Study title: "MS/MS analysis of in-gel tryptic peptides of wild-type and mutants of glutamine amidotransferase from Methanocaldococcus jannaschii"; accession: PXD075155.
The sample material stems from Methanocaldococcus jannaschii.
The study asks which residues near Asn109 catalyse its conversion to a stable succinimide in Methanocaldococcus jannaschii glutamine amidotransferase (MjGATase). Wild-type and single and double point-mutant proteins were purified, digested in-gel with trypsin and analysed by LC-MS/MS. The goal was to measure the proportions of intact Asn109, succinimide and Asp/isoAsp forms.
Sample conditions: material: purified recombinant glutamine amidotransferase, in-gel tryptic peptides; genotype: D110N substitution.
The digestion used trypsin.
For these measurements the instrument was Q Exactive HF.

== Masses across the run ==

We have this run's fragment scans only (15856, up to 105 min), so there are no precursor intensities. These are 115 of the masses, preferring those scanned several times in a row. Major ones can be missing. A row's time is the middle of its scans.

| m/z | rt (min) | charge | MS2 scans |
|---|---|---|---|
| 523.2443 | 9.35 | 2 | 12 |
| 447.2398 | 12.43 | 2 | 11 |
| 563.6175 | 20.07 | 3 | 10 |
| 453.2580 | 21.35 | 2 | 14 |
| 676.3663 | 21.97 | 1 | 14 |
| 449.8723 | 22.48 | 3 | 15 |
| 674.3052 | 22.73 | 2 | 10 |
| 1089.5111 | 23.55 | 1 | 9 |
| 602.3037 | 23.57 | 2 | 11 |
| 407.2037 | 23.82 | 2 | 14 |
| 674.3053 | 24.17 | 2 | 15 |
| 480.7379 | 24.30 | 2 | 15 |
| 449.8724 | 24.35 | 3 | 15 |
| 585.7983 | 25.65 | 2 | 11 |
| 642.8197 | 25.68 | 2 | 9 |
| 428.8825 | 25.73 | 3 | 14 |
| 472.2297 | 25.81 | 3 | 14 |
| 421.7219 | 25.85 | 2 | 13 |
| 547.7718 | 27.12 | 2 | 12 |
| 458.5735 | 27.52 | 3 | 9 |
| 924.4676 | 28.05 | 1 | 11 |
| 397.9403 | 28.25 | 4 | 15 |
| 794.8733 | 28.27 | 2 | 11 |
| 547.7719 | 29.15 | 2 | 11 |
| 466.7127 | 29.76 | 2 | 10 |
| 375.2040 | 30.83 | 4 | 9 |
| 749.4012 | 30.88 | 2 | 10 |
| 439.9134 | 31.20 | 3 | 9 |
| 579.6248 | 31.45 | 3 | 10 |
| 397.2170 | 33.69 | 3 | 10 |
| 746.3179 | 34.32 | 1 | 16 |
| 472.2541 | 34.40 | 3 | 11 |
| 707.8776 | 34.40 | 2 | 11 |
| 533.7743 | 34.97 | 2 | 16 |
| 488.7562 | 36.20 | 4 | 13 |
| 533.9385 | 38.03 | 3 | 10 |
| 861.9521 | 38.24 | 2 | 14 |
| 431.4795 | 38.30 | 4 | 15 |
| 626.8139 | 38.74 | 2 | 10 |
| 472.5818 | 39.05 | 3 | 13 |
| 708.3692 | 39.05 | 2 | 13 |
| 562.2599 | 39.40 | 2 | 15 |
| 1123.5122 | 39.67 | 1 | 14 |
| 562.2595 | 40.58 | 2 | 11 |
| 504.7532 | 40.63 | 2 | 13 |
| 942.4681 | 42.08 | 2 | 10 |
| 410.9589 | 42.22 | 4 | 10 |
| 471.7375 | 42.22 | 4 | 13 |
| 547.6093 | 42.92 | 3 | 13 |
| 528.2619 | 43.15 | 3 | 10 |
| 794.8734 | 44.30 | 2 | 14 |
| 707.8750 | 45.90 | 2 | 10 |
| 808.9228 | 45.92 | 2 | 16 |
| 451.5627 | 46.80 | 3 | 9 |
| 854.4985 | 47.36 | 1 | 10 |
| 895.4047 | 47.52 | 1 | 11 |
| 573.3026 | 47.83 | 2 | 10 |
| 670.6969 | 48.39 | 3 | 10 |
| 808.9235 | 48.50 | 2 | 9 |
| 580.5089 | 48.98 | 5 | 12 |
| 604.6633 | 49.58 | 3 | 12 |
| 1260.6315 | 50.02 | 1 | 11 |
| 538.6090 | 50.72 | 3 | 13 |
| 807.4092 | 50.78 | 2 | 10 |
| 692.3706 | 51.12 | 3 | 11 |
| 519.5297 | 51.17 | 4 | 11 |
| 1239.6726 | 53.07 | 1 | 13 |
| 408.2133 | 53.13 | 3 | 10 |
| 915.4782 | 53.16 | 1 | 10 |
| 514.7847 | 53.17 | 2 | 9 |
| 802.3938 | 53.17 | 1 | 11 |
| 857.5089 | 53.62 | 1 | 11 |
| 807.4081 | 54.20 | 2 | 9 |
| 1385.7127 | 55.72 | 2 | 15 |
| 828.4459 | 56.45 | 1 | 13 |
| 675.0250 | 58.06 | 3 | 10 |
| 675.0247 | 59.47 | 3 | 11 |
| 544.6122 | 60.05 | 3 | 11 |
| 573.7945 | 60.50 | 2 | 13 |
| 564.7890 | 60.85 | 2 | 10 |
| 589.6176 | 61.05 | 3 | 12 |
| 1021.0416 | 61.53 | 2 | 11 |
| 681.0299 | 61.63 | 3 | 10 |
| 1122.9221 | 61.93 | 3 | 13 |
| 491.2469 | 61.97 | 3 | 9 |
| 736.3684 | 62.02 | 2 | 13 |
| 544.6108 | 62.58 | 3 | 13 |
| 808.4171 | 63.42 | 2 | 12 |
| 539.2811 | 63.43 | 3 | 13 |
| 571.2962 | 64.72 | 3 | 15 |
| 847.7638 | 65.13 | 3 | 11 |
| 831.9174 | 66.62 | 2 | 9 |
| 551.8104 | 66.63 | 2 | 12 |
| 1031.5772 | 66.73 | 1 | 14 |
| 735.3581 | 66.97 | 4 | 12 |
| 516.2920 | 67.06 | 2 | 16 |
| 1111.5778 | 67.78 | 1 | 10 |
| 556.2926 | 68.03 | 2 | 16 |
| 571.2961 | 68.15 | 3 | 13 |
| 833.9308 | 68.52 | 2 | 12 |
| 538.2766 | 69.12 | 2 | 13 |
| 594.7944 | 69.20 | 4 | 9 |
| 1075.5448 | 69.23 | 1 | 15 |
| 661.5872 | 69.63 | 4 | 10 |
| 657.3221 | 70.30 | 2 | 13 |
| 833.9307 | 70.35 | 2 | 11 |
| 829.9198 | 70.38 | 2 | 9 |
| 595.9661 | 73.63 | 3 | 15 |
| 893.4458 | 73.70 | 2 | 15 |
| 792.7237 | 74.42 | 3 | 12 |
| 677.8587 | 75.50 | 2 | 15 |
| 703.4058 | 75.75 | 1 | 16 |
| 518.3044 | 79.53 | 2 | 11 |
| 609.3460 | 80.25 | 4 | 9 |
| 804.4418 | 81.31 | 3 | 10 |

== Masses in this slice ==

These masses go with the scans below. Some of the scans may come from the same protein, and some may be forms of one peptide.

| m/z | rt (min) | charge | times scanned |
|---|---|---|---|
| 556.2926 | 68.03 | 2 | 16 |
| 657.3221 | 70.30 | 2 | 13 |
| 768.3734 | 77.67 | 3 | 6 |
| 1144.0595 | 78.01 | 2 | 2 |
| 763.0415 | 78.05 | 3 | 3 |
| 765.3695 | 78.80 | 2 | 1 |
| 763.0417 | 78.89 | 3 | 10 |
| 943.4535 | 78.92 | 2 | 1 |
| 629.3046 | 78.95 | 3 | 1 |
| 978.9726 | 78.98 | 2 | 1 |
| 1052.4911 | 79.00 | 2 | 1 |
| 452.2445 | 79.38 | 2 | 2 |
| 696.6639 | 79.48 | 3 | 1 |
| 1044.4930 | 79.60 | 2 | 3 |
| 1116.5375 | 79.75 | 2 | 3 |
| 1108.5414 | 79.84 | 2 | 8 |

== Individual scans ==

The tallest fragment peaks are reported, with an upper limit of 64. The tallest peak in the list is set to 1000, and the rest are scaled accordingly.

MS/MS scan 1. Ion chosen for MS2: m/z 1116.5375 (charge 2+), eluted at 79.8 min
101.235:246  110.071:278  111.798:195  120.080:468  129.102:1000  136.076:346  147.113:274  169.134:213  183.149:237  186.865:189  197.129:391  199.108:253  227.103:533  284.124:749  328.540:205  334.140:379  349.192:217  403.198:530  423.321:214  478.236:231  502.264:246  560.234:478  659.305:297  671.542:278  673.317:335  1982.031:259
Fragment annotation:
- y1, 147.11
- y3, 349.19
- y4, 478.24
- b2, 197.13
- b6, 659.31
- y1-H2O, 129.10
- a2, 169.13
- int PEG, 284.12
- int EGF, 334.14
- int PEGFE, 560.23
- int PEGFEI, 673.32
- imm(H), 110.07
- imm(F), 120.08
Best hit: VPEGFEILAH[Oxidation]SDICQVEAMK (55%) / another sequence or form (45%)
From: GMP synthase [glutamine-hydrolyzing] subunit A (guaAA, Q58970), if the peptide is right

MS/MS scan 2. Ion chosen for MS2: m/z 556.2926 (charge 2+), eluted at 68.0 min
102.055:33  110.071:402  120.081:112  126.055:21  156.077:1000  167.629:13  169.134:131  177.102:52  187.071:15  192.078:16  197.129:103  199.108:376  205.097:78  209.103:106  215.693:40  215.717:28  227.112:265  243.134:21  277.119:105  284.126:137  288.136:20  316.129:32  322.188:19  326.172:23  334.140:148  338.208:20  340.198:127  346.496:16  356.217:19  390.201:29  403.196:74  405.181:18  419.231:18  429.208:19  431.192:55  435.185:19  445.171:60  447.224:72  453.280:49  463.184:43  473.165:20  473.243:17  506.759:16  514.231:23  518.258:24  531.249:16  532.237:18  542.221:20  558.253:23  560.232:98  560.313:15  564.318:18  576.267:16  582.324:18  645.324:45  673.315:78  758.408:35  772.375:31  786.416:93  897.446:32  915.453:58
Fragment annotation:
- y1, 156.08
- y2, 227.11
- y3, 340.20
- y4, 453.28
- y5, 582.32
- y7, 786.42
- y8, 915.45
- y9++, 506.76
- b2, 197.13
- b3, 326.17
- b7, 772.38
- y2-H2O, 209.10
- y3-H2O, 322.19
- y5-H2O, 564.32
- y8-H2O, 897.45
- a2, 169.13
- int GF-CO, 177.10
- int EG, 187.07
- int GF, 205.10
- int EI, 243.13
- int FE, 277.12
- int PEG, 284.13
- int EGF-H2O, 316.13
- int EGF, 334.14
- int EIL-H2O, 338.21
- int EIL, 356.22
- int FEI, 390.20
- int PEGF, 431.19
- int GFEI, 447.22
- int EGFE, 463.18
- int PEGFE, 560.23
- int PEGFEI, 673.32
- imm(E), 102.06
- imm(H), 110.07
- imm(F), 120.08
Best hit: VPEGFEILAH (99%)
From: GMP synthase [glutamine-hydrolyzing] subunit A (guaAA, Q58970)

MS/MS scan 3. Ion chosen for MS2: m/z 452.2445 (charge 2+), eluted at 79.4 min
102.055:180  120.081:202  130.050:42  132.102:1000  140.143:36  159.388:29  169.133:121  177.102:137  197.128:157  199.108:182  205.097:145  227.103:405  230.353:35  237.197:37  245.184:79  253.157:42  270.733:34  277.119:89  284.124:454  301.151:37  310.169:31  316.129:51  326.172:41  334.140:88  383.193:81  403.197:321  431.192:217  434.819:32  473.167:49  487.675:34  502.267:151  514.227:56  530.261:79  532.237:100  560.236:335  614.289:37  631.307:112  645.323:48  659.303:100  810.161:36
Relative to scan 2, the neutral mass is about 208.10 Da lighter. The peaks in common include scan 2's b2 and b3. Moved by the same mass: scan 2's y3 to 132.10 (y1 here), y4 to 245.18 (y2 here).
Fragment annotation:
- y1, 132.10
- y2, 245.18
- b2, 197.13
- b3, 326.17
- b4, 383.19
- b5, 530.26
- b6, 659.30
- a2, 169.13
- a5, 502.27
- a6, 631.31
- int PEG, 284.12
- int EGF-H2O, 316.13
- int EGF, 334.14
- int PEGF, 431.19
- int PEGFE, 560.24
- imm(E), 102.06
- imm(F), 120.08
Best hit: VPEGFEIL (99%)
From: GMP synthase [glutamine-hydrolyzing] subunit A (guaAA, Q58970)

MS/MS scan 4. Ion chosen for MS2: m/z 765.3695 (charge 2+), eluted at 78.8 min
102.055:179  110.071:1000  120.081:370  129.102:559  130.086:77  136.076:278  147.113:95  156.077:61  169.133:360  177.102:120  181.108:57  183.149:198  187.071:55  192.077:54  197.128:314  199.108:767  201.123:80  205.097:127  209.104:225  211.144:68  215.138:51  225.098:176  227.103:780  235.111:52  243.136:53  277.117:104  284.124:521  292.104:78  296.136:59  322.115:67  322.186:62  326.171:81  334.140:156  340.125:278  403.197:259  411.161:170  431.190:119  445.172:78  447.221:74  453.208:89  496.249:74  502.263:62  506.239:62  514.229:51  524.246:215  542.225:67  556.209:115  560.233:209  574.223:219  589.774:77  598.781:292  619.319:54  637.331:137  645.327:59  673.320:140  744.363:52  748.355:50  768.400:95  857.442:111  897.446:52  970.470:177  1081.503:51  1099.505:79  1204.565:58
Fragment annotation: none made
Best hit: unknown

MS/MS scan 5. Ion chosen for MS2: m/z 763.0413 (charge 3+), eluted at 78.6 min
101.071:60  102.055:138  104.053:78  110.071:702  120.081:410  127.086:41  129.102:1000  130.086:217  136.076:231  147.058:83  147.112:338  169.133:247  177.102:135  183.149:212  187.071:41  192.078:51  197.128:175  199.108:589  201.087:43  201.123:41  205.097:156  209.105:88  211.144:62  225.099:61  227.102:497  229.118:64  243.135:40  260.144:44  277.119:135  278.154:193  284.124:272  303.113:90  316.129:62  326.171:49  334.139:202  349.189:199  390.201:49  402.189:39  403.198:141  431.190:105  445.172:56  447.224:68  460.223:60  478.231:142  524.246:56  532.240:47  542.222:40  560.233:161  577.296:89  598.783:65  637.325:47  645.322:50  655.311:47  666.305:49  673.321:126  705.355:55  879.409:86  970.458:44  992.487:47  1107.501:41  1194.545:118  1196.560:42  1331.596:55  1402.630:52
Relative to scan 2, the neutral mass is about 1175.53 Da heavier. The peaks in common include scan 2's b2 and b3. Shifted by that mass: scan 2's y1 to 1331.60 (y11 here), y2 to 1402.63 (y12 here).
Fragment annotation:
- y1, 147.11
- y2, 278.15
- y3, 349.19
- y4, 478.23
- y5, 577.30
- y6, 705.36
- y7, 879.41
- y8, 992.49
- y9, 1107.50
- y10, 1194.55
- y11, 1331.60
- y11++, 666.31
- y12, 1402.63
- b2, 197.13
- b3, 326.17
- y1-H2O, 129.10
- y1-NH3, 130.09
- y2-H2O, 260.14
- y4-H2O, 460.22
- a2, 169.13
- int PEG, 284.12
- int EGF-H2O, 316.13
- int EGF, 334.14
- int FEI, 390.20
- int PEGF, 431.19
- int GFEI, 447.22
- int PEGFE, 560.23
- int PEGFEI, 673.32
- imm(Q), 101.07
- imm(E), 102.06
- imm(M), 104.05
- imm(H), 110.07
- imm(F), 120.08
Best hit: VPEGFEILAHSDIC[Propionamide]QVEAMK (90%)
From: GMP synthase [glutamine-hydrolyzing] subunit A (guaAA, Q58970)

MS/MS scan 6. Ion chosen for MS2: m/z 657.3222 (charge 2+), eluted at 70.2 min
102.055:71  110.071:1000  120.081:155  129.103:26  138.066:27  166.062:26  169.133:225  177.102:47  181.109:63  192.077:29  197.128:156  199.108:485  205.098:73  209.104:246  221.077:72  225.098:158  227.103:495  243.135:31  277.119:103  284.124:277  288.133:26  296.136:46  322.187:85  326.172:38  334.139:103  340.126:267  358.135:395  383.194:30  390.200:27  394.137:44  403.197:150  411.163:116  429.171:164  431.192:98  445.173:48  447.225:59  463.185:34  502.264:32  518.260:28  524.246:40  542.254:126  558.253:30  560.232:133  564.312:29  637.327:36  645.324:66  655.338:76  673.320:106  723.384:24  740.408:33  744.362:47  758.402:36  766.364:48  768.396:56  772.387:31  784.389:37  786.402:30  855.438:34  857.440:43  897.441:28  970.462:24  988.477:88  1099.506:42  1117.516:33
Against scan 2, the neutral mass is about 202.06 Da heavier. Shared peaks include scan 2's b2, b3 and b7. Moved by the same mass: that scan's y1 to 358.14 (y3 here), y2 to 429.17 (y4 here), y3 to 542.25 (y5 here), y4 to 655.34 (y6 here), y5 to 784.39 (y7 here).
Fragment annotation:
- y2, 221.08
- y3, 358.14
- y4, 429.17
- y5, 542.25
- y6, 655.34
- y7, 784.39
- y9, 988.48
- y10, 1117.52
- b2, 197.13
- b3, 326.17
- b4, 383.19
- b7, 772.39
- y3-H2O, 340.13
- y4-H2O, 411.16
- y5-H2O, 524.25
- y6-H2O, 637.33
- y7-H2O, 766.36
- y9-H2O, 970.46
- y10-H2O, 1099.51
- a2, 169.13
- int GF-CO, 177.10
- int AH-CO, 181.11
- int PE-CO, 199.11
- int GF, 205.10
- int AH, 209.10
- int HS, 225.10
- int PE, 227.10
- int EI, 243.14
- int FE, 277.12
- int PEG, 284.12
- int AHS, 296.14
- int LAH, 322.19
- int EGF, 334.14
- int FEI, 390.20
- int PEGF, 431.19
- int GFEI, 447.23
- int EGFE, 463.19
- int PEGFE, 560.23
- int PEGFEI, 673.32
- imm(E), 102.06
- imm(H), 110.07
- imm(F), 120.08
Best hit: VPEGFEILAHSD (99%)
From: GMP synthase [glutamine-hydrolyzing] subunit A (guaAA, Q58970)

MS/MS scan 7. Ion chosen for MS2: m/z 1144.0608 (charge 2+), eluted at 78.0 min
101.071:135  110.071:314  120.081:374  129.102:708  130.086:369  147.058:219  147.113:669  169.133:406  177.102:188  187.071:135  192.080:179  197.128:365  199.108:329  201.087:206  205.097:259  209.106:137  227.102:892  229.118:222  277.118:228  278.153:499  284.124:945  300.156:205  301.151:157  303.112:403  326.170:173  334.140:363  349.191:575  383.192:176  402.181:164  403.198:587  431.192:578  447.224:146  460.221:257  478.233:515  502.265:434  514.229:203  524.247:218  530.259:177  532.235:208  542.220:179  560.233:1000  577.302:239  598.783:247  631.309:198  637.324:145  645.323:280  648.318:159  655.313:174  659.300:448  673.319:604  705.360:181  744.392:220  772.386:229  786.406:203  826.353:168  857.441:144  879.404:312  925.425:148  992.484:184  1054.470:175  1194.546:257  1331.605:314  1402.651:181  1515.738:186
Same neutral mass as scan 5, in a different charge state. Shared peaks include scan 5's y4, y5, y6, y7, y8, y10, y11 and y12.
Fragment annotation:
- y1, 147.11
- y2, 278.15
- y3, 349.19
- y4, 478.23
- y5, 577.30
- y6, 705.36
- y7, 879.40
- y8, 992.48
- y10, 1194.55
- y11, 1331.61
- y12, 1402.65
- y13, 1515.74
- b2, 197.13
- b3, 326.17
- b4, 383.19
- b5, 530.26
- b6, 659.30
- b7, 772.39
- b12++, 648.32
- y1-H2O, 129.10
- y1-NH3, 130.09
- y4-H2O, 460.22
- a2, 169.13
- a5, 502.27
- a6, 631.31
- a7, 744.39
- int PEG, 284.12
- int VEA, 300.16
- int EGF, 334.14
- int C[Propionamide]QV, 402.18
- int PEGF, 431.19
- int GFEI, 447.22
- int PEGFE, 560.23
- int PEGFEI, 673.32
- imm(Q), 101.07
- imm(H), 110.07
- imm(F), 120.08
Best hit: VPEGFEILAHSDIC[Propionamide]QVEAMK (90%)
From: GMP synthase [glutamine-hydrolyzing] subunit A (guaAA, Q58970)

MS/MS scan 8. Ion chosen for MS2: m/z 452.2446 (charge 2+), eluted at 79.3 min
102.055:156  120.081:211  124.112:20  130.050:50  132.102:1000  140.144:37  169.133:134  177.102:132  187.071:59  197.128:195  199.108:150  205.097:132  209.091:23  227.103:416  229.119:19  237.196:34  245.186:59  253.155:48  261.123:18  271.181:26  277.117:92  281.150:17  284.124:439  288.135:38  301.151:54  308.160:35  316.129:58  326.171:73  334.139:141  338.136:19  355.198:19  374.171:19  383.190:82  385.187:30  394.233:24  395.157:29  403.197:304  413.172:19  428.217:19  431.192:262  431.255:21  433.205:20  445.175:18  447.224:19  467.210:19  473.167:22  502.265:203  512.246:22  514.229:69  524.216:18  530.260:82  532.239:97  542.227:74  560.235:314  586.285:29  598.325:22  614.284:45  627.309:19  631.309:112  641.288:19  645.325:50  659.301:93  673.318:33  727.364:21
The same precursor as scan 3 and at about the same time. The peaks in common include that scan's b2, b3, b4, b5, b6, y1 and y2.
Fragment annotation:
- y1, 132.10
- y2, 245.19
- b2, 197.13
- b3, 326.17
- b4, 383.19
- b5, 530.26
- b6, 659.30
- b3-H2O, 308.16
- b5-H2O, 512.25
- b6-H2O, 641.29
- a2, 169.13
- a4, 355.20
- a5, 502.27
- a6, 631.31
- int PEG, 284.12
- int EGF-H2O, 316.13
- int EGF, 334.14
- int PEGF, 431.19
- int GFEI, 447.22
- int PEGFE, 560.24
- int PEGFEI, 673.32
- imm(E), 102.06
- imm(F), 120.08
Best hit: VPEGFEIL (99%)
From: GMP synthase [glutamine-hydrolyzing] subunit A (guaAA, Q58970)

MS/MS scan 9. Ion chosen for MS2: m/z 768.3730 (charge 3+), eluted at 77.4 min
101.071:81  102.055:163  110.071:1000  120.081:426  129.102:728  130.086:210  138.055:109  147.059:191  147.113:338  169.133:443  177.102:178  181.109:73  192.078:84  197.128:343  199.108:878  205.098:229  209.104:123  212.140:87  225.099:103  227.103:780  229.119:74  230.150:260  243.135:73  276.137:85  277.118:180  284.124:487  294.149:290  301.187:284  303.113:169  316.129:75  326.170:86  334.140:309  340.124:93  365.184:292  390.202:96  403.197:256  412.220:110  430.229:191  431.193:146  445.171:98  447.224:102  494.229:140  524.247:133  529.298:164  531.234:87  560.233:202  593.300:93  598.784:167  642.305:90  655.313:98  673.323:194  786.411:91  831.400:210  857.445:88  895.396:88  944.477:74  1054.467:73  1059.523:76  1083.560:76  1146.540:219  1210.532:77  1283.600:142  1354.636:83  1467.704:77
Fragment annotation:
- y1, 147.11
- y2, 294.15
- y3, 365.18
- y4, 494.23
- y5, 593.30
- y7, 895.40
- y10, 1210.53
- b2, 197.13
- b3, 326.17
- y1-H2O, 129.10
- y1-NH3, 130.09
- y2-CH4SO, 230.15
- y2-H2O, 276.14
- y2-NH3, 277.12
- y3-CH4SO, 301.19
- y4-CH4SO, 430.23
- y5-CH4SO, 529.30
- y7-CH4SO, 831.40
- y10-CH4SO, 1146.54
- y11-CH4SO, 1283.60
- y12-CH4SO, 1354.64
- a2, 169.13
- int PEG, 284.12
- int EGF-H2O, 316.13
- int EGF, 334.14
- int HSD, 340.12
- int FEI, 390.20
- int PEGF, 431.19
- int GFEI, 447.22
- int PEGFE, 560.23
- int PEGFEI, 673.32
- imm(Q), 101.07
- imm(E), 102.06
- imm(H), 110.07
- imm(F), 120.08
Best hit: VPEGFEILAHSDIC[Propionamide]QVEAM[Oxidation]K (40%) / another sequence or form (60%)
From: GMP synthase [glutamine-hydrolyzing] subunit A (guaAA, Q58970), if the peptide is right

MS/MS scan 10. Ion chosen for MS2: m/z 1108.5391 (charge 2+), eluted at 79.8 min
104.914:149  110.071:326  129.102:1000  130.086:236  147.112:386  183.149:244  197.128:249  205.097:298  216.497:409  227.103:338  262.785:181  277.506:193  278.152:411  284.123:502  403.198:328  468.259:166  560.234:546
Fragment annotation:
- y1, 147.11
- y2, 278.15
- b2, 197.13
- y1-H2O, 129.10
- y1-NH3, 130.09
- int PEG, 284.12
- int PEGFE, 560.23
- imm(H), 110.07
Best hit: VPEGFEILAHSDICQVEAMK (30%) / another sequence or form (70%)
From: GMP synthase [glutamine-hydrolyzing] subunit A (guaAA, Q58970), if the peptide is right

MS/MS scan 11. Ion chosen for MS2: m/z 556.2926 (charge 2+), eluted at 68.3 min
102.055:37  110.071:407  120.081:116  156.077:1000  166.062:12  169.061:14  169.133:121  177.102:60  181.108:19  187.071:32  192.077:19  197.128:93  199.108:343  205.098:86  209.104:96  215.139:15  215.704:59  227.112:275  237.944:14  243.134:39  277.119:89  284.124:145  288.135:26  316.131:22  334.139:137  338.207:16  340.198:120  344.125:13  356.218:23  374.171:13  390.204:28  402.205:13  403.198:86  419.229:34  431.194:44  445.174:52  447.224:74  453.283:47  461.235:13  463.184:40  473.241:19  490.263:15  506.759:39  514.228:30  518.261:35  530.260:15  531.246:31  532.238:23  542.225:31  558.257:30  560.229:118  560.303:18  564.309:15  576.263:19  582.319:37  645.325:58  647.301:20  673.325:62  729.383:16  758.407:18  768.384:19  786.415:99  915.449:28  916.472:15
The same precursor as scan 2 and at about the same time. Recurring here: that scan's y1, y2, y3, y4, y5, y7, y8 and y9++.
Fragment annotation:
- y1, 156.08
- y2, 227.11
- y3, 340.20
- y4, 453.28
- y5, 582.32
- y7, 786.42
- y8, 915.45
- y9++, 506.76
- b2, 197.13
- b5, 530.26
- y2-H2O, 209.10
- y5-H2O, 564.31
- a2, 169.13
- int EG-H2O, 169.06
- int GF-CO, 177.10
- int EG, 187.07
- int GF, 205.10
- int EI-CO, 215.14
- int EI, 243.13
- int FE, 277.12
- int PEG, 284.12
- int EGF-H2O, 316.13
- int EGF, 334.14
- int EIL-H2O, 338.21
- int EIL, 356.22
- int FEI, 390.20
- int PEGF, 431.19
- int GFEI, 447.22
- int EGFE, 463.18
- imm(E), 102.06
- imm(H), 110.07
- imm(F), 120.08
Best hit: VPEGFEILAH (99%)
From: GMP synthase [glutamine-hydrolyzing] subunit A (guaAA, Q58970)

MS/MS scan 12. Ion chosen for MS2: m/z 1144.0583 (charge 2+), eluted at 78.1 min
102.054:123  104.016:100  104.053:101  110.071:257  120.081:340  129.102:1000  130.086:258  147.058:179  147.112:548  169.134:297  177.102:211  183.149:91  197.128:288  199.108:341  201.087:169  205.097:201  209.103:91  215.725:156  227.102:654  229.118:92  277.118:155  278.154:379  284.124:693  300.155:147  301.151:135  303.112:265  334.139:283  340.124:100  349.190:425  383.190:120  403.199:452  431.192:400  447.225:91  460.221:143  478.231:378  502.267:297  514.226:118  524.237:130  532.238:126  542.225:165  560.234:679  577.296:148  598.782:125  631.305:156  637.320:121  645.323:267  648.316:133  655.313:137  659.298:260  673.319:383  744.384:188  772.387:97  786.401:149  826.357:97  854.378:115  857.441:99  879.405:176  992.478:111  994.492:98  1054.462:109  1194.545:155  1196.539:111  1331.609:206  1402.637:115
Same neutral mass as scan 5, at another charge. Shared peaks include that scan's y3, y4, y5, y7, y8, y10, y11 and y12.
Fragment annotation:
- y1, 147.11
- y2, 278.15
- y3, 349.19
- y4, 478.23
- y5, 577.30
- y7, 879.41
- y8, 992.48
- y10, 1194.55
- y11, 1331.61
- y12, 1402.64
- b2, 197.13
- b4, 383.19
- b6, 659.30
- b7, 772.39
- b12++, 648.32
- y1-H2O, 129.10
- y1-NH3, 130.09
- y4-H2O, 460.22
- a2, 169.13
- a6, 631.31
- int PEG, 284.12
- int VEA, 300.16
- int EGF, 334.14
- int HSD, 340.12
- int PEGF, 431.19
- int GFEI, 447.23
- int PEGFE, 560.23
- int PEGFEI, 673.32
- imm(E), 102.05
- imm(M), 104.05
- imm(H), 110.07
- imm(F), 120.08
Best hit: VPEGFEILAHSDIC[Propionamide]QVEAMK (75%) / another sequence or form (25%)
From: GMP synthase [glutamine-hydrolyzing] subunit A (guaAA, Q58970), if the peptide is right

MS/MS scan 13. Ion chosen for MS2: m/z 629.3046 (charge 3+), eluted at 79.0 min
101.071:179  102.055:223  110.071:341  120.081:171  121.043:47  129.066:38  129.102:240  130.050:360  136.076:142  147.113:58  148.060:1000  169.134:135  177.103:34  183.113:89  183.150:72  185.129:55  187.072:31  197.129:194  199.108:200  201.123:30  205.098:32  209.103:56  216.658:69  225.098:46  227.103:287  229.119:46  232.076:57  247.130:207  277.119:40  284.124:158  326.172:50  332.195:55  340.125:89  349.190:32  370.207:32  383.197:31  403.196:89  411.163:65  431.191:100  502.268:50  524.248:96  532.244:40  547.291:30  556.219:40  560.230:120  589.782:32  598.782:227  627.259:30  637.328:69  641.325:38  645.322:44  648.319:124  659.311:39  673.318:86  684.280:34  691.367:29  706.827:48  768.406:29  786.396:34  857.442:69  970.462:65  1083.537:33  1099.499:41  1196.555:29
Against scan 6, this peptide measures about 572.26 Da heavier. The peaks in common include that scan's b2, b3 and b4.
Fragment annotation:
- y1, 148.06
- y2, 247.13
- b2, 197.13
- b3, 326.17
- b4, 383.20
- b6, 659.31
- b10++, 547.29
- b12++, 648.32
- y1-H2O, 130.05
- y2-H2O, 229.12
- a2, 169.13
- int GF-CO, 177.10
- int LA, 185.13
- int EG, 187.07
- int PE-CO, 199.11
- int GF, 205.10
- int AH, 209.10
- int HS, 225.10
- int PE, 227.10
- int CQ, 232.08
- int FE, 277.12
- int PEG, 284.12
- int HSD, 340.13
- int AHSD, 411.16
- int PEGF, 431.19
- int PEGFEI, 673.32
- imm(Q), 101.07
- imm(E), 102.06
- imm(H), 110.07
- imm(F), 120.08
Best hit: VPEGFEILAHSDICQVE (99%)
From: GMP synthase [glutamine-hydrolyzing] subunit A (guaAA, Q58970)

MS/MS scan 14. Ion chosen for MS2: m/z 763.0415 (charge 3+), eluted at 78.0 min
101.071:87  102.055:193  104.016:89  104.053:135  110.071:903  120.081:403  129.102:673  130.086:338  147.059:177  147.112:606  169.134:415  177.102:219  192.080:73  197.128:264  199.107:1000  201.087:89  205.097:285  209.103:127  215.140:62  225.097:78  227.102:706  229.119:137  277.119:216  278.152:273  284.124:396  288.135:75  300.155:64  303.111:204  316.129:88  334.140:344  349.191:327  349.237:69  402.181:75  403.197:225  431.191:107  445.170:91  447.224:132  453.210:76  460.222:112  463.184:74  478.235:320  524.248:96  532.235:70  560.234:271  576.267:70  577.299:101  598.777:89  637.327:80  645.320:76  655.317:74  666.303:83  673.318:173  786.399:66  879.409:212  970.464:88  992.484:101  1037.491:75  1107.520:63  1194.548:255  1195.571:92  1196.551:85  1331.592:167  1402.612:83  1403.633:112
The same precursor as scan 5. The peaks in common include scan 5's y4, y5, y7, y8, y9, y10, y11 and y11++.
Fragment annotation:
- y1, 147.11
- y2, 278.15
- y3, 349.19
- y4, 478.24
- y5, 577.30
- y7, 879.41
- y8, 992.48
- y9, 1107.52
- y10, 1194.55
- y11, 1331.59
- y11++, 666.30
- b2, 197.13
- y1-H2O, 129.10
- y1-NH3, 130.09
- y4-H2O, 460.22
- y18-NH3++, 1037.49
- a2, 169.13
- int PEG, 284.12
- int VEA, 300.16
- int EGF-H2O, 316.13
- int EGF, 334.14
- int C[Propionamide]QV, 402.18
- int PEGF, 431.19
- int GFEI, 447.22
- int HSDI, 453.21
- int EGFE, 463.18
- int PEGFE, 560.23
- int PEGFEI, 673.32
- imm(Q), 101.07
- imm(E), 102.06
- imm(M), 104.05
- imm(H), 110.07
- imm(F), 120.08
Best hit: VPEGFEILAHSDIC[Propionamide]QVEAMK (75%) / another sequence or form (25%)
From: GMP synthase [glutamine-hydrolyzing] subunit A (guaAA, Q58970), if the peptide is right

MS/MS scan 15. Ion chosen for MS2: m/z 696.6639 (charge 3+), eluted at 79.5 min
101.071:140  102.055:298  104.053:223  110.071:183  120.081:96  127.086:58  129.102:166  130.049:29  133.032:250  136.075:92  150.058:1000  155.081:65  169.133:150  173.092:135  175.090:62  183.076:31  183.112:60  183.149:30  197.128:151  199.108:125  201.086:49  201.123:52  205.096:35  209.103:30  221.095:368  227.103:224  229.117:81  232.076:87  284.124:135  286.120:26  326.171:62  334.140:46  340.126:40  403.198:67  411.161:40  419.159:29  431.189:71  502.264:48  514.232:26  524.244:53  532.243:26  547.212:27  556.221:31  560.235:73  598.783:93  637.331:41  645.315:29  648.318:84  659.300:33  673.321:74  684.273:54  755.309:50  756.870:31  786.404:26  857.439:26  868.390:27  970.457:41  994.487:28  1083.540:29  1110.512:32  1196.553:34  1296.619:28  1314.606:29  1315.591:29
Compared with scan 13, the neutral mass is about 202.08 Da heavier. Recurring here: scan 13's b2, b3, b6 and b12++.
Fragment annotation:
- y1, 150.06
- y2, 221.10
- b2, 197.13
- b3, 326.17
- b6, 659.30
- b12++, 648.32
- y5-NH3, 560.24
- a2, 169.13
- int EA-CO, 173.09
- int EA-H2O, 183.08
- int PE-CO, 199.11
- int EA, 201.09
- int DI-CO, 201.12
- int GF, 205.10
- int AH, 209.10
- int PE, 227.10
- int DI, 229.12
- int CQ, 232.08
- int PEG, 284.12
- int EGF, 334.14
- int HSD, 340.13
- int AHSD, 411.16
- int SDIC, 419.16
- int PEGF, 431.19
- int PEGFEI, 673.32
- imm(Q), 101.07
- imm(E), 102.06
- imm(M), 104.05
- imm(H), 110.07
- imm(F), 120.08
Best hit: VPEGFEILAHSDICQVEAM (85%) / another sequence or form (15%)
From: GMP synthase [glutamine-hydrolyzing] subunit A (guaAA, Q58970)

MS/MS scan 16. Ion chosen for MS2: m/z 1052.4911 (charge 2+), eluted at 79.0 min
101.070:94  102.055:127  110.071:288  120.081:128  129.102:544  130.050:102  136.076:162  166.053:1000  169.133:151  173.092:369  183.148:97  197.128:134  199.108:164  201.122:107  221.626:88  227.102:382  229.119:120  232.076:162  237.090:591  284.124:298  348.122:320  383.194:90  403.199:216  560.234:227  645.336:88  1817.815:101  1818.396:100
Compared with scan 15, the neutral mass is about 16.00 Da heavier. The peaks in common include that scan's b2. Shifted by that mass: scan 15's y1 to 166.05, y2 to 237.09.
Fragment annotation:
- y1, 166.05
- y2, 237.09
- b2, 197.13
- b4, 383.19
- y2-CH4SO, 173.09
- y3-H2O, 348.12
- a2, 169.13
- int PE-CO, 199.11
- int DI-CO, 201.12
- int PE, 227.10
- int DI, 229.12
- int CQ, 232.08
- int PEG, 284.12
- int PEGFE, 560.23
- imm(Q), 101.07
- imm(E), 102.06
- imm(H), 110.07
- imm(F), 120.08
Best hit: VPEGFEILAHSDICQVEAM[Oxidation] (60%) / another sequence or form (40%)
From: GMP synthase [glutamine-hydrolyzing] subunit A (guaAA, Q58970), if the peptide is right

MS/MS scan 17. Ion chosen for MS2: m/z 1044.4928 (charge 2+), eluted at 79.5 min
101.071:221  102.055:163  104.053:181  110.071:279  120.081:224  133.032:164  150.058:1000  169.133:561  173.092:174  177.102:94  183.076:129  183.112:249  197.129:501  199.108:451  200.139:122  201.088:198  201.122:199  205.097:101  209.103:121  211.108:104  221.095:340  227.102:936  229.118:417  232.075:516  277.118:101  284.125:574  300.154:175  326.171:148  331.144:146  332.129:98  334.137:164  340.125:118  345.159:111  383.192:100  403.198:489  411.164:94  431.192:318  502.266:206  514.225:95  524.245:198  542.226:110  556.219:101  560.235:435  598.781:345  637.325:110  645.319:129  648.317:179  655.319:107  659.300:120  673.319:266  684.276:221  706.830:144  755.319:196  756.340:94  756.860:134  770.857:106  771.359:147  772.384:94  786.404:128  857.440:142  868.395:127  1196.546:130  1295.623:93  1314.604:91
Same neutral mass as scan 15, in a different charge state and at about the same time. Shared peaks include that scan's b2, b3, b6, b12++, y1 and y2.
Fragment annotation:
- y1, 150.06
- y2, 221.10
- b2, 197.13
- b3, 326.17
- b4, 383.19
- b6, 659.30
- b7, 772.38
- b12, 1295.62
- b12++, 648.32
- y3-H2O, 332.13
- y4-H2O, 431.19
- y5-NH3, 560.24
- y13-NH3++, 706.83
- y14-H2O++, 770.86
- y14-NH3++, 771.36
- a2, 169.13
- int PEG, 284.13
- int VEA, 300.15
- int CQV, 331.14
- int EGF, 334.14
- int HSD, 340.13
- int ICQ, 345.16
- int AHSD, 411.16
- int PEGFEI, 673.32
- imm(Q), 101.07
- imm(E), 102.06
- imm(M), 104.05
- imm(H), 110.07
- imm(F), 120.08
Best hit: VPEGFEILAHSDICQVEAM (90%)
From: GMP synthase [glutamine-hydrolyzing] subunit A (guaAA, Q58970)

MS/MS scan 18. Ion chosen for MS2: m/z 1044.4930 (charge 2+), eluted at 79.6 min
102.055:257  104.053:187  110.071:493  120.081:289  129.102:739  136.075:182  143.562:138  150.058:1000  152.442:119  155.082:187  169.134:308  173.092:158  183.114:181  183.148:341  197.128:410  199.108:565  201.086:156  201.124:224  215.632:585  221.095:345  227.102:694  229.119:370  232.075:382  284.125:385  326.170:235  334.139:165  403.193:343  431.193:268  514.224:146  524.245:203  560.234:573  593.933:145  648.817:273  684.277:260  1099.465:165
Fragment annotation:
- y1, 150.06
- y2, 221.10
- b2, 197.13
- b3, 326.17
- y4-H2O, 431.19
- y5-NH3, 560.23
- a2, 169.13
- int PEG, 284.13
- int EGF, 334.14
- imm(E), 102.06
- imm(M), 104.05
- imm(H), 110.07
- imm(F), 120.08
Best hit: VPEGFEILAHSDICQVEAM (30%) / another sequence or form (70%)
From: GMP synthase [glutamine-hydrolyzing] subunit A (guaAA, Q58970), if the peptide is right

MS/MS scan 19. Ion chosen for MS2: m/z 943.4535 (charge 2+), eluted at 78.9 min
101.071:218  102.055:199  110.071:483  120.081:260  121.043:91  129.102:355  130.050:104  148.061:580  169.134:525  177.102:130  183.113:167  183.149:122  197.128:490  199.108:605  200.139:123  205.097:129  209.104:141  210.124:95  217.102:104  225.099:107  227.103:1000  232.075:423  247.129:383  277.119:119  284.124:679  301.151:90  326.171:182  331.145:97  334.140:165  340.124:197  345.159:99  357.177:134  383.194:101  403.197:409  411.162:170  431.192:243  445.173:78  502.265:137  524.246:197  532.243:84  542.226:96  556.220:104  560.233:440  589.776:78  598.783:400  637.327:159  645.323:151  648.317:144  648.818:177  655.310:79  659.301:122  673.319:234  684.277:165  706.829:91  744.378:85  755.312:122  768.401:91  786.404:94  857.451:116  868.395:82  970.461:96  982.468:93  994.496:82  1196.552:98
Same neutral mass as scan 13, in a different charge state and at about the same time. Shared peaks include that scan's b2, b3, b4, b6, b12++, y1 and y2.
Fragment annotation:
- y1, 148.06
- y2, 247.13
- b2, 197.13
- b3, 326.17
- b4, 383.19
- b6, 659.30
- b12++, 648.32
- y1-H2O, 130.05
- y3-H2O, 357.18
- a2, 169.13
- int PEG, 284.12
- int CQV, 331.15
- int EGF, 334.14
- int HSD, 340.12
- int ICQ, 345.16
- int AHSD, 411.16
- int PEGF, 431.19
- int PEGFE, 560.23
- int PEGFEI, 673.32
- imm(Q), 101.07
- imm(E), 102.06
- imm(H), 110.07
- imm(F), 120.08
- b12++ iso1, 648.82
Best hit: VPEGFEILAHSDICQVE (85%) / another sequence or form (15%)
From: GMP synthase [glutamine-hydrolyzing] subunit A (guaAA, Q58970)

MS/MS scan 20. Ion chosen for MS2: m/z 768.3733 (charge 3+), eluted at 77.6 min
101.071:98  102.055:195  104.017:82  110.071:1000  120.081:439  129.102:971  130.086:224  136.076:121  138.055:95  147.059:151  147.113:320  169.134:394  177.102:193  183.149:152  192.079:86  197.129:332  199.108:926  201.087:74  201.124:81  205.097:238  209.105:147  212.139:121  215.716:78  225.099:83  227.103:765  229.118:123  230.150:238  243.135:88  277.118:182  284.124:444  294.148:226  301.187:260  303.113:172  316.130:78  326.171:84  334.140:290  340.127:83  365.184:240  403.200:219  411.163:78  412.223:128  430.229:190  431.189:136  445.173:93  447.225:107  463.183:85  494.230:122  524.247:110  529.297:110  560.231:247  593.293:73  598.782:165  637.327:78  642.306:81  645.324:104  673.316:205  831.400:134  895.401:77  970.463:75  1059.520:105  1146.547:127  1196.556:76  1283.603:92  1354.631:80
Fragment annotation:
- y1, 147.11
- y2, 294.15
- y3, 365.18
- y4, 494.23
- y5, 593.29
- y7, 895.40
- b2, 197.13
- b3, 326.17
- y1-H2O, 129.10
- y1-NH3, 130.09
- y2-CH4SO, 230.15
- y3-CH4SO, 301.19
- y4-CH4SO, 430.23
- y5-CH4SO, 529.30
- y7-CH4SO, 831.40
- y9-CH4SO, 1059.52
- y10-CH4SO, 1146.55
- y11-CH4SO, 1283.60
- a2, 169.13
- int PEG, 284.12
- int EGF-H2O, 316.13
- int EGF, 334.14
- int HSD, 340.13
- int AHSD, 411.16
- int GFEI, 447.23
- int EGFE, 463.18
- int PEGFEI, 673.32
- imm(Q), 101.07
- imm(E), 102.06
- imm(H), 110.07
- imm(F), 120.08
Best hit: VPEGFEILAHSDIC[Propionamide]QVEAM[Oxidation]K (40%) / another sequence or form (60%)
From: GMP synthase [glutamine-hydrolyzing] subunit A (guaAA, Q58970), if the peptide is right

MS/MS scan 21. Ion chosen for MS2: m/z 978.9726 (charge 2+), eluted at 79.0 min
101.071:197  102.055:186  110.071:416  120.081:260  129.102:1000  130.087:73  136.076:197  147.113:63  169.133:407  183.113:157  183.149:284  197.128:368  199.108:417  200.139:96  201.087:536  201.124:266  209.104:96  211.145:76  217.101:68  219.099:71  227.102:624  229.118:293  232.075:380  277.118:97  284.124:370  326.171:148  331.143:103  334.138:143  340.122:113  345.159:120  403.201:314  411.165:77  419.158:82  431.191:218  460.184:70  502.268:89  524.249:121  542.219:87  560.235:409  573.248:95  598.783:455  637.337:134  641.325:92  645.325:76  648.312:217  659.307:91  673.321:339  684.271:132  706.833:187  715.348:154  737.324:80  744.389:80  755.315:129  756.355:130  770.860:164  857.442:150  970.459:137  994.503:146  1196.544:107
Relative to scan 19, this peptide measures about 71.04 Da heavier. Recurring here: that scan's b2, b3, b6 and b12++. Shifted by that mass: that scan's y1 to 219.10 (y2 here).
Fragment annotation:
- y2, 219.10
- b2, 197.13
- b3, 326.17
- b6, 659.31
- b12++, 648.31
- b14++, 756.36
- y2-H2O, 201.09
- a2, 169.13
- precursor-NH3++, 970.46
- int PEG, 284.12
- int CQV, 331.14
- int EGF, 334.14
- int HSD, 340.12
- int ICQ, 345.16
- int AHSD, 411.17
- int SDIC, 419.16
- int PEGF, 431.19
- int DICQ, 460.18
- int PEGFE, 560.24
- int PEGFEI, 673.32
- imm(Q), 101.07
- imm(E), 102.06
- imm(H), 110.07
- imm(F), 120.08
Best hit: VPEGFEILAHSDICQVEA (55%) / another sequence or form (45%)
From: GMP synthase [glutamine-hydrolyzing] subunit A (guaAA, Q58970), if the peptide is right

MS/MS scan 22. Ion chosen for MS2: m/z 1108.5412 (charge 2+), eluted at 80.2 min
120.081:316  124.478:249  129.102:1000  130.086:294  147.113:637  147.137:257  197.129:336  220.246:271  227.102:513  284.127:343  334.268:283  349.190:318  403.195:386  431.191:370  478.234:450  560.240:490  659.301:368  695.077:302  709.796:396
Relative to scan 5, this peptide measures about 71.03 Da lighter. Shared peaks include scan 5's b2, y1, y3 and y4.
Fragment annotation:
- y1, 147.11
- y3, 349.19
- y4, 478.23
- b2, 197.13
- b6, 659.30
- y1-H2O, 129.10
- y1-NH3, 130.09
- int PEGF, 431.19
- imm(F), 120.08
Best hit: VPEGFEILAHSDICQVEAMK (80%) / another sequence or form (20%)
From: GMP synthase [glutamine-hydrolyzing] subunit A (guaAA, Q58970), if the peptide is right

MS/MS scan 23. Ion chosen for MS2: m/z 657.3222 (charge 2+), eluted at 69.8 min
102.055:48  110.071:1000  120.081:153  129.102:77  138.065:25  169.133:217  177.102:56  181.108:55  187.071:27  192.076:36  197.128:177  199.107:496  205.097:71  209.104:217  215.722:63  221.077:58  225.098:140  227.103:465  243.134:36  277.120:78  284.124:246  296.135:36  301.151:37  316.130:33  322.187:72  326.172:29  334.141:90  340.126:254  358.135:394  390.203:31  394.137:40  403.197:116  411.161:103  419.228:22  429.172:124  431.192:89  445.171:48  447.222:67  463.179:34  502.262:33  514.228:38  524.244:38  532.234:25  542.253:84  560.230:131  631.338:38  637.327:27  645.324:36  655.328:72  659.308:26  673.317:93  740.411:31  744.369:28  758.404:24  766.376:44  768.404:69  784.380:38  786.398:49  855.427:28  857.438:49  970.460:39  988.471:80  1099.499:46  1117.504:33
Same precursor as scan 6 and at about the same time. Recurring here: that scan's b3, y2, y3, y4, y5, y7, y9 and y10.
Fragment annotation:
- y2, 221.08
- y3, 358.14
- y4, 429.17
- y5, 542.25
- y7, 784.38
- y9, 988.47
- y10, 1117.50
- b2, 197.13
- b3, 326.17
- b6, 659.31
- y3-H2O, 340.13
- y4-H2O, 411.16
- y5-H2O, 524.24
- y6-H2O, 637.33
- y7-H2O, 766.38
- y9-H2O, 970.46
- y10-H2O, 1099.50
- a2, 169.13
- int GF-CO, 177.10
- int AH-CO, 181.11
- int EG, 187.07
- int PE-CO, 199.11
- int GF, 205.10
- int AH, 209.10
- int HS, 225.10
- int PE, 227.10
- int EI, 243.13
- int FE, 277.12
- int PEG, 284.12
- int AHS, 296.14
- int EGF-H2O, 316.13
- int LAH, 322.19
- int EGF, 334.14
- int FEI, 390.20
- int PEGF, 431.19
- int GFEI, 447.22
- int EGFE, 463.18
- int PEGFE, 560.23
- int PEGFEI, 673.32
- imm(E), 102.06
- imm(H), 110.07
- imm(F), 120.08
Best hit: VPEGFEILAHSD (99%)
From: GMP synthase [glutamine-hydrolyzing] subunit A (guaAA, Q58970)

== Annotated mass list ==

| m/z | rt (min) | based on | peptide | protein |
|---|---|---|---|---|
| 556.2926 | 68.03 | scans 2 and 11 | VPEGFEILAH | guaAA |
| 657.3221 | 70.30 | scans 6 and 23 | VPEGFEILAHSD | guaAA |
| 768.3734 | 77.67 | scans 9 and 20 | VPEGFEILAHSDIC[Propionamide]QVEAM[Oxidation]K (only a guess) | guaAA, if the peptide is right |
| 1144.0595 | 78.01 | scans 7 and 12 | VPEGFEILAHSDIC[Propionamide]QVEAMK | guaAA |
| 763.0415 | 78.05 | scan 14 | VPEGFEILAHSDIC[Propionamide]QVEAMK (uncertain) | guaAA, if the peptide is right |
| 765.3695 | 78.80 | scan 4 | unknown | - |
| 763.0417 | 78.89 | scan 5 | VPEGFEILAHSDIC[Propionamide]QVEAMK | guaAA |
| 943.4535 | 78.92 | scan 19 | VPEGFEILAHSDICQVE | guaAA |
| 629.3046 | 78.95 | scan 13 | VPEGFEILAHSDICQVE | guaAA |
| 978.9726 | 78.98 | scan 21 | VPEGFEILAHSDICQVEA (uncertain) | guaAA, if the peptide is right |
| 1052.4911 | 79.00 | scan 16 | VPEGFEILAHSDICQVEAM[Oxidation] (uncertain) | guaAA, if the peptide is right |
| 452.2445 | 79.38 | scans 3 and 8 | VPEGFEIL | guaAA |
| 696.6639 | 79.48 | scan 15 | VPEGFEILAHSDICQVEAM | guaAA |
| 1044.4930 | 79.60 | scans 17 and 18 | VPEGFEILAHSDICQVEAM | guaAA |
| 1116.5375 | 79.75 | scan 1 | VPEGFEILAH[Oxidation]SDICQVEAMK (uncertain) | guaAA, if the peptide is right |
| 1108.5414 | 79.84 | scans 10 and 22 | VPEGFEILAHSDICQVEAMK (uncertain) | guaAA, if the peptide is right |

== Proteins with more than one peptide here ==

- Scans 2, 3, 5, 6, 7, 8, 11, 13, 15, 17, 19 and 23: 6 peptides of GMP synthase [glutamine-hydrolyzing] subunit A (guaAA, Q58970). These scans cover residues 132-151 of its 188 residues. Scans 1, 9, 10, 12, 14, 16, 18, 20, 21 and 22 may belong here too.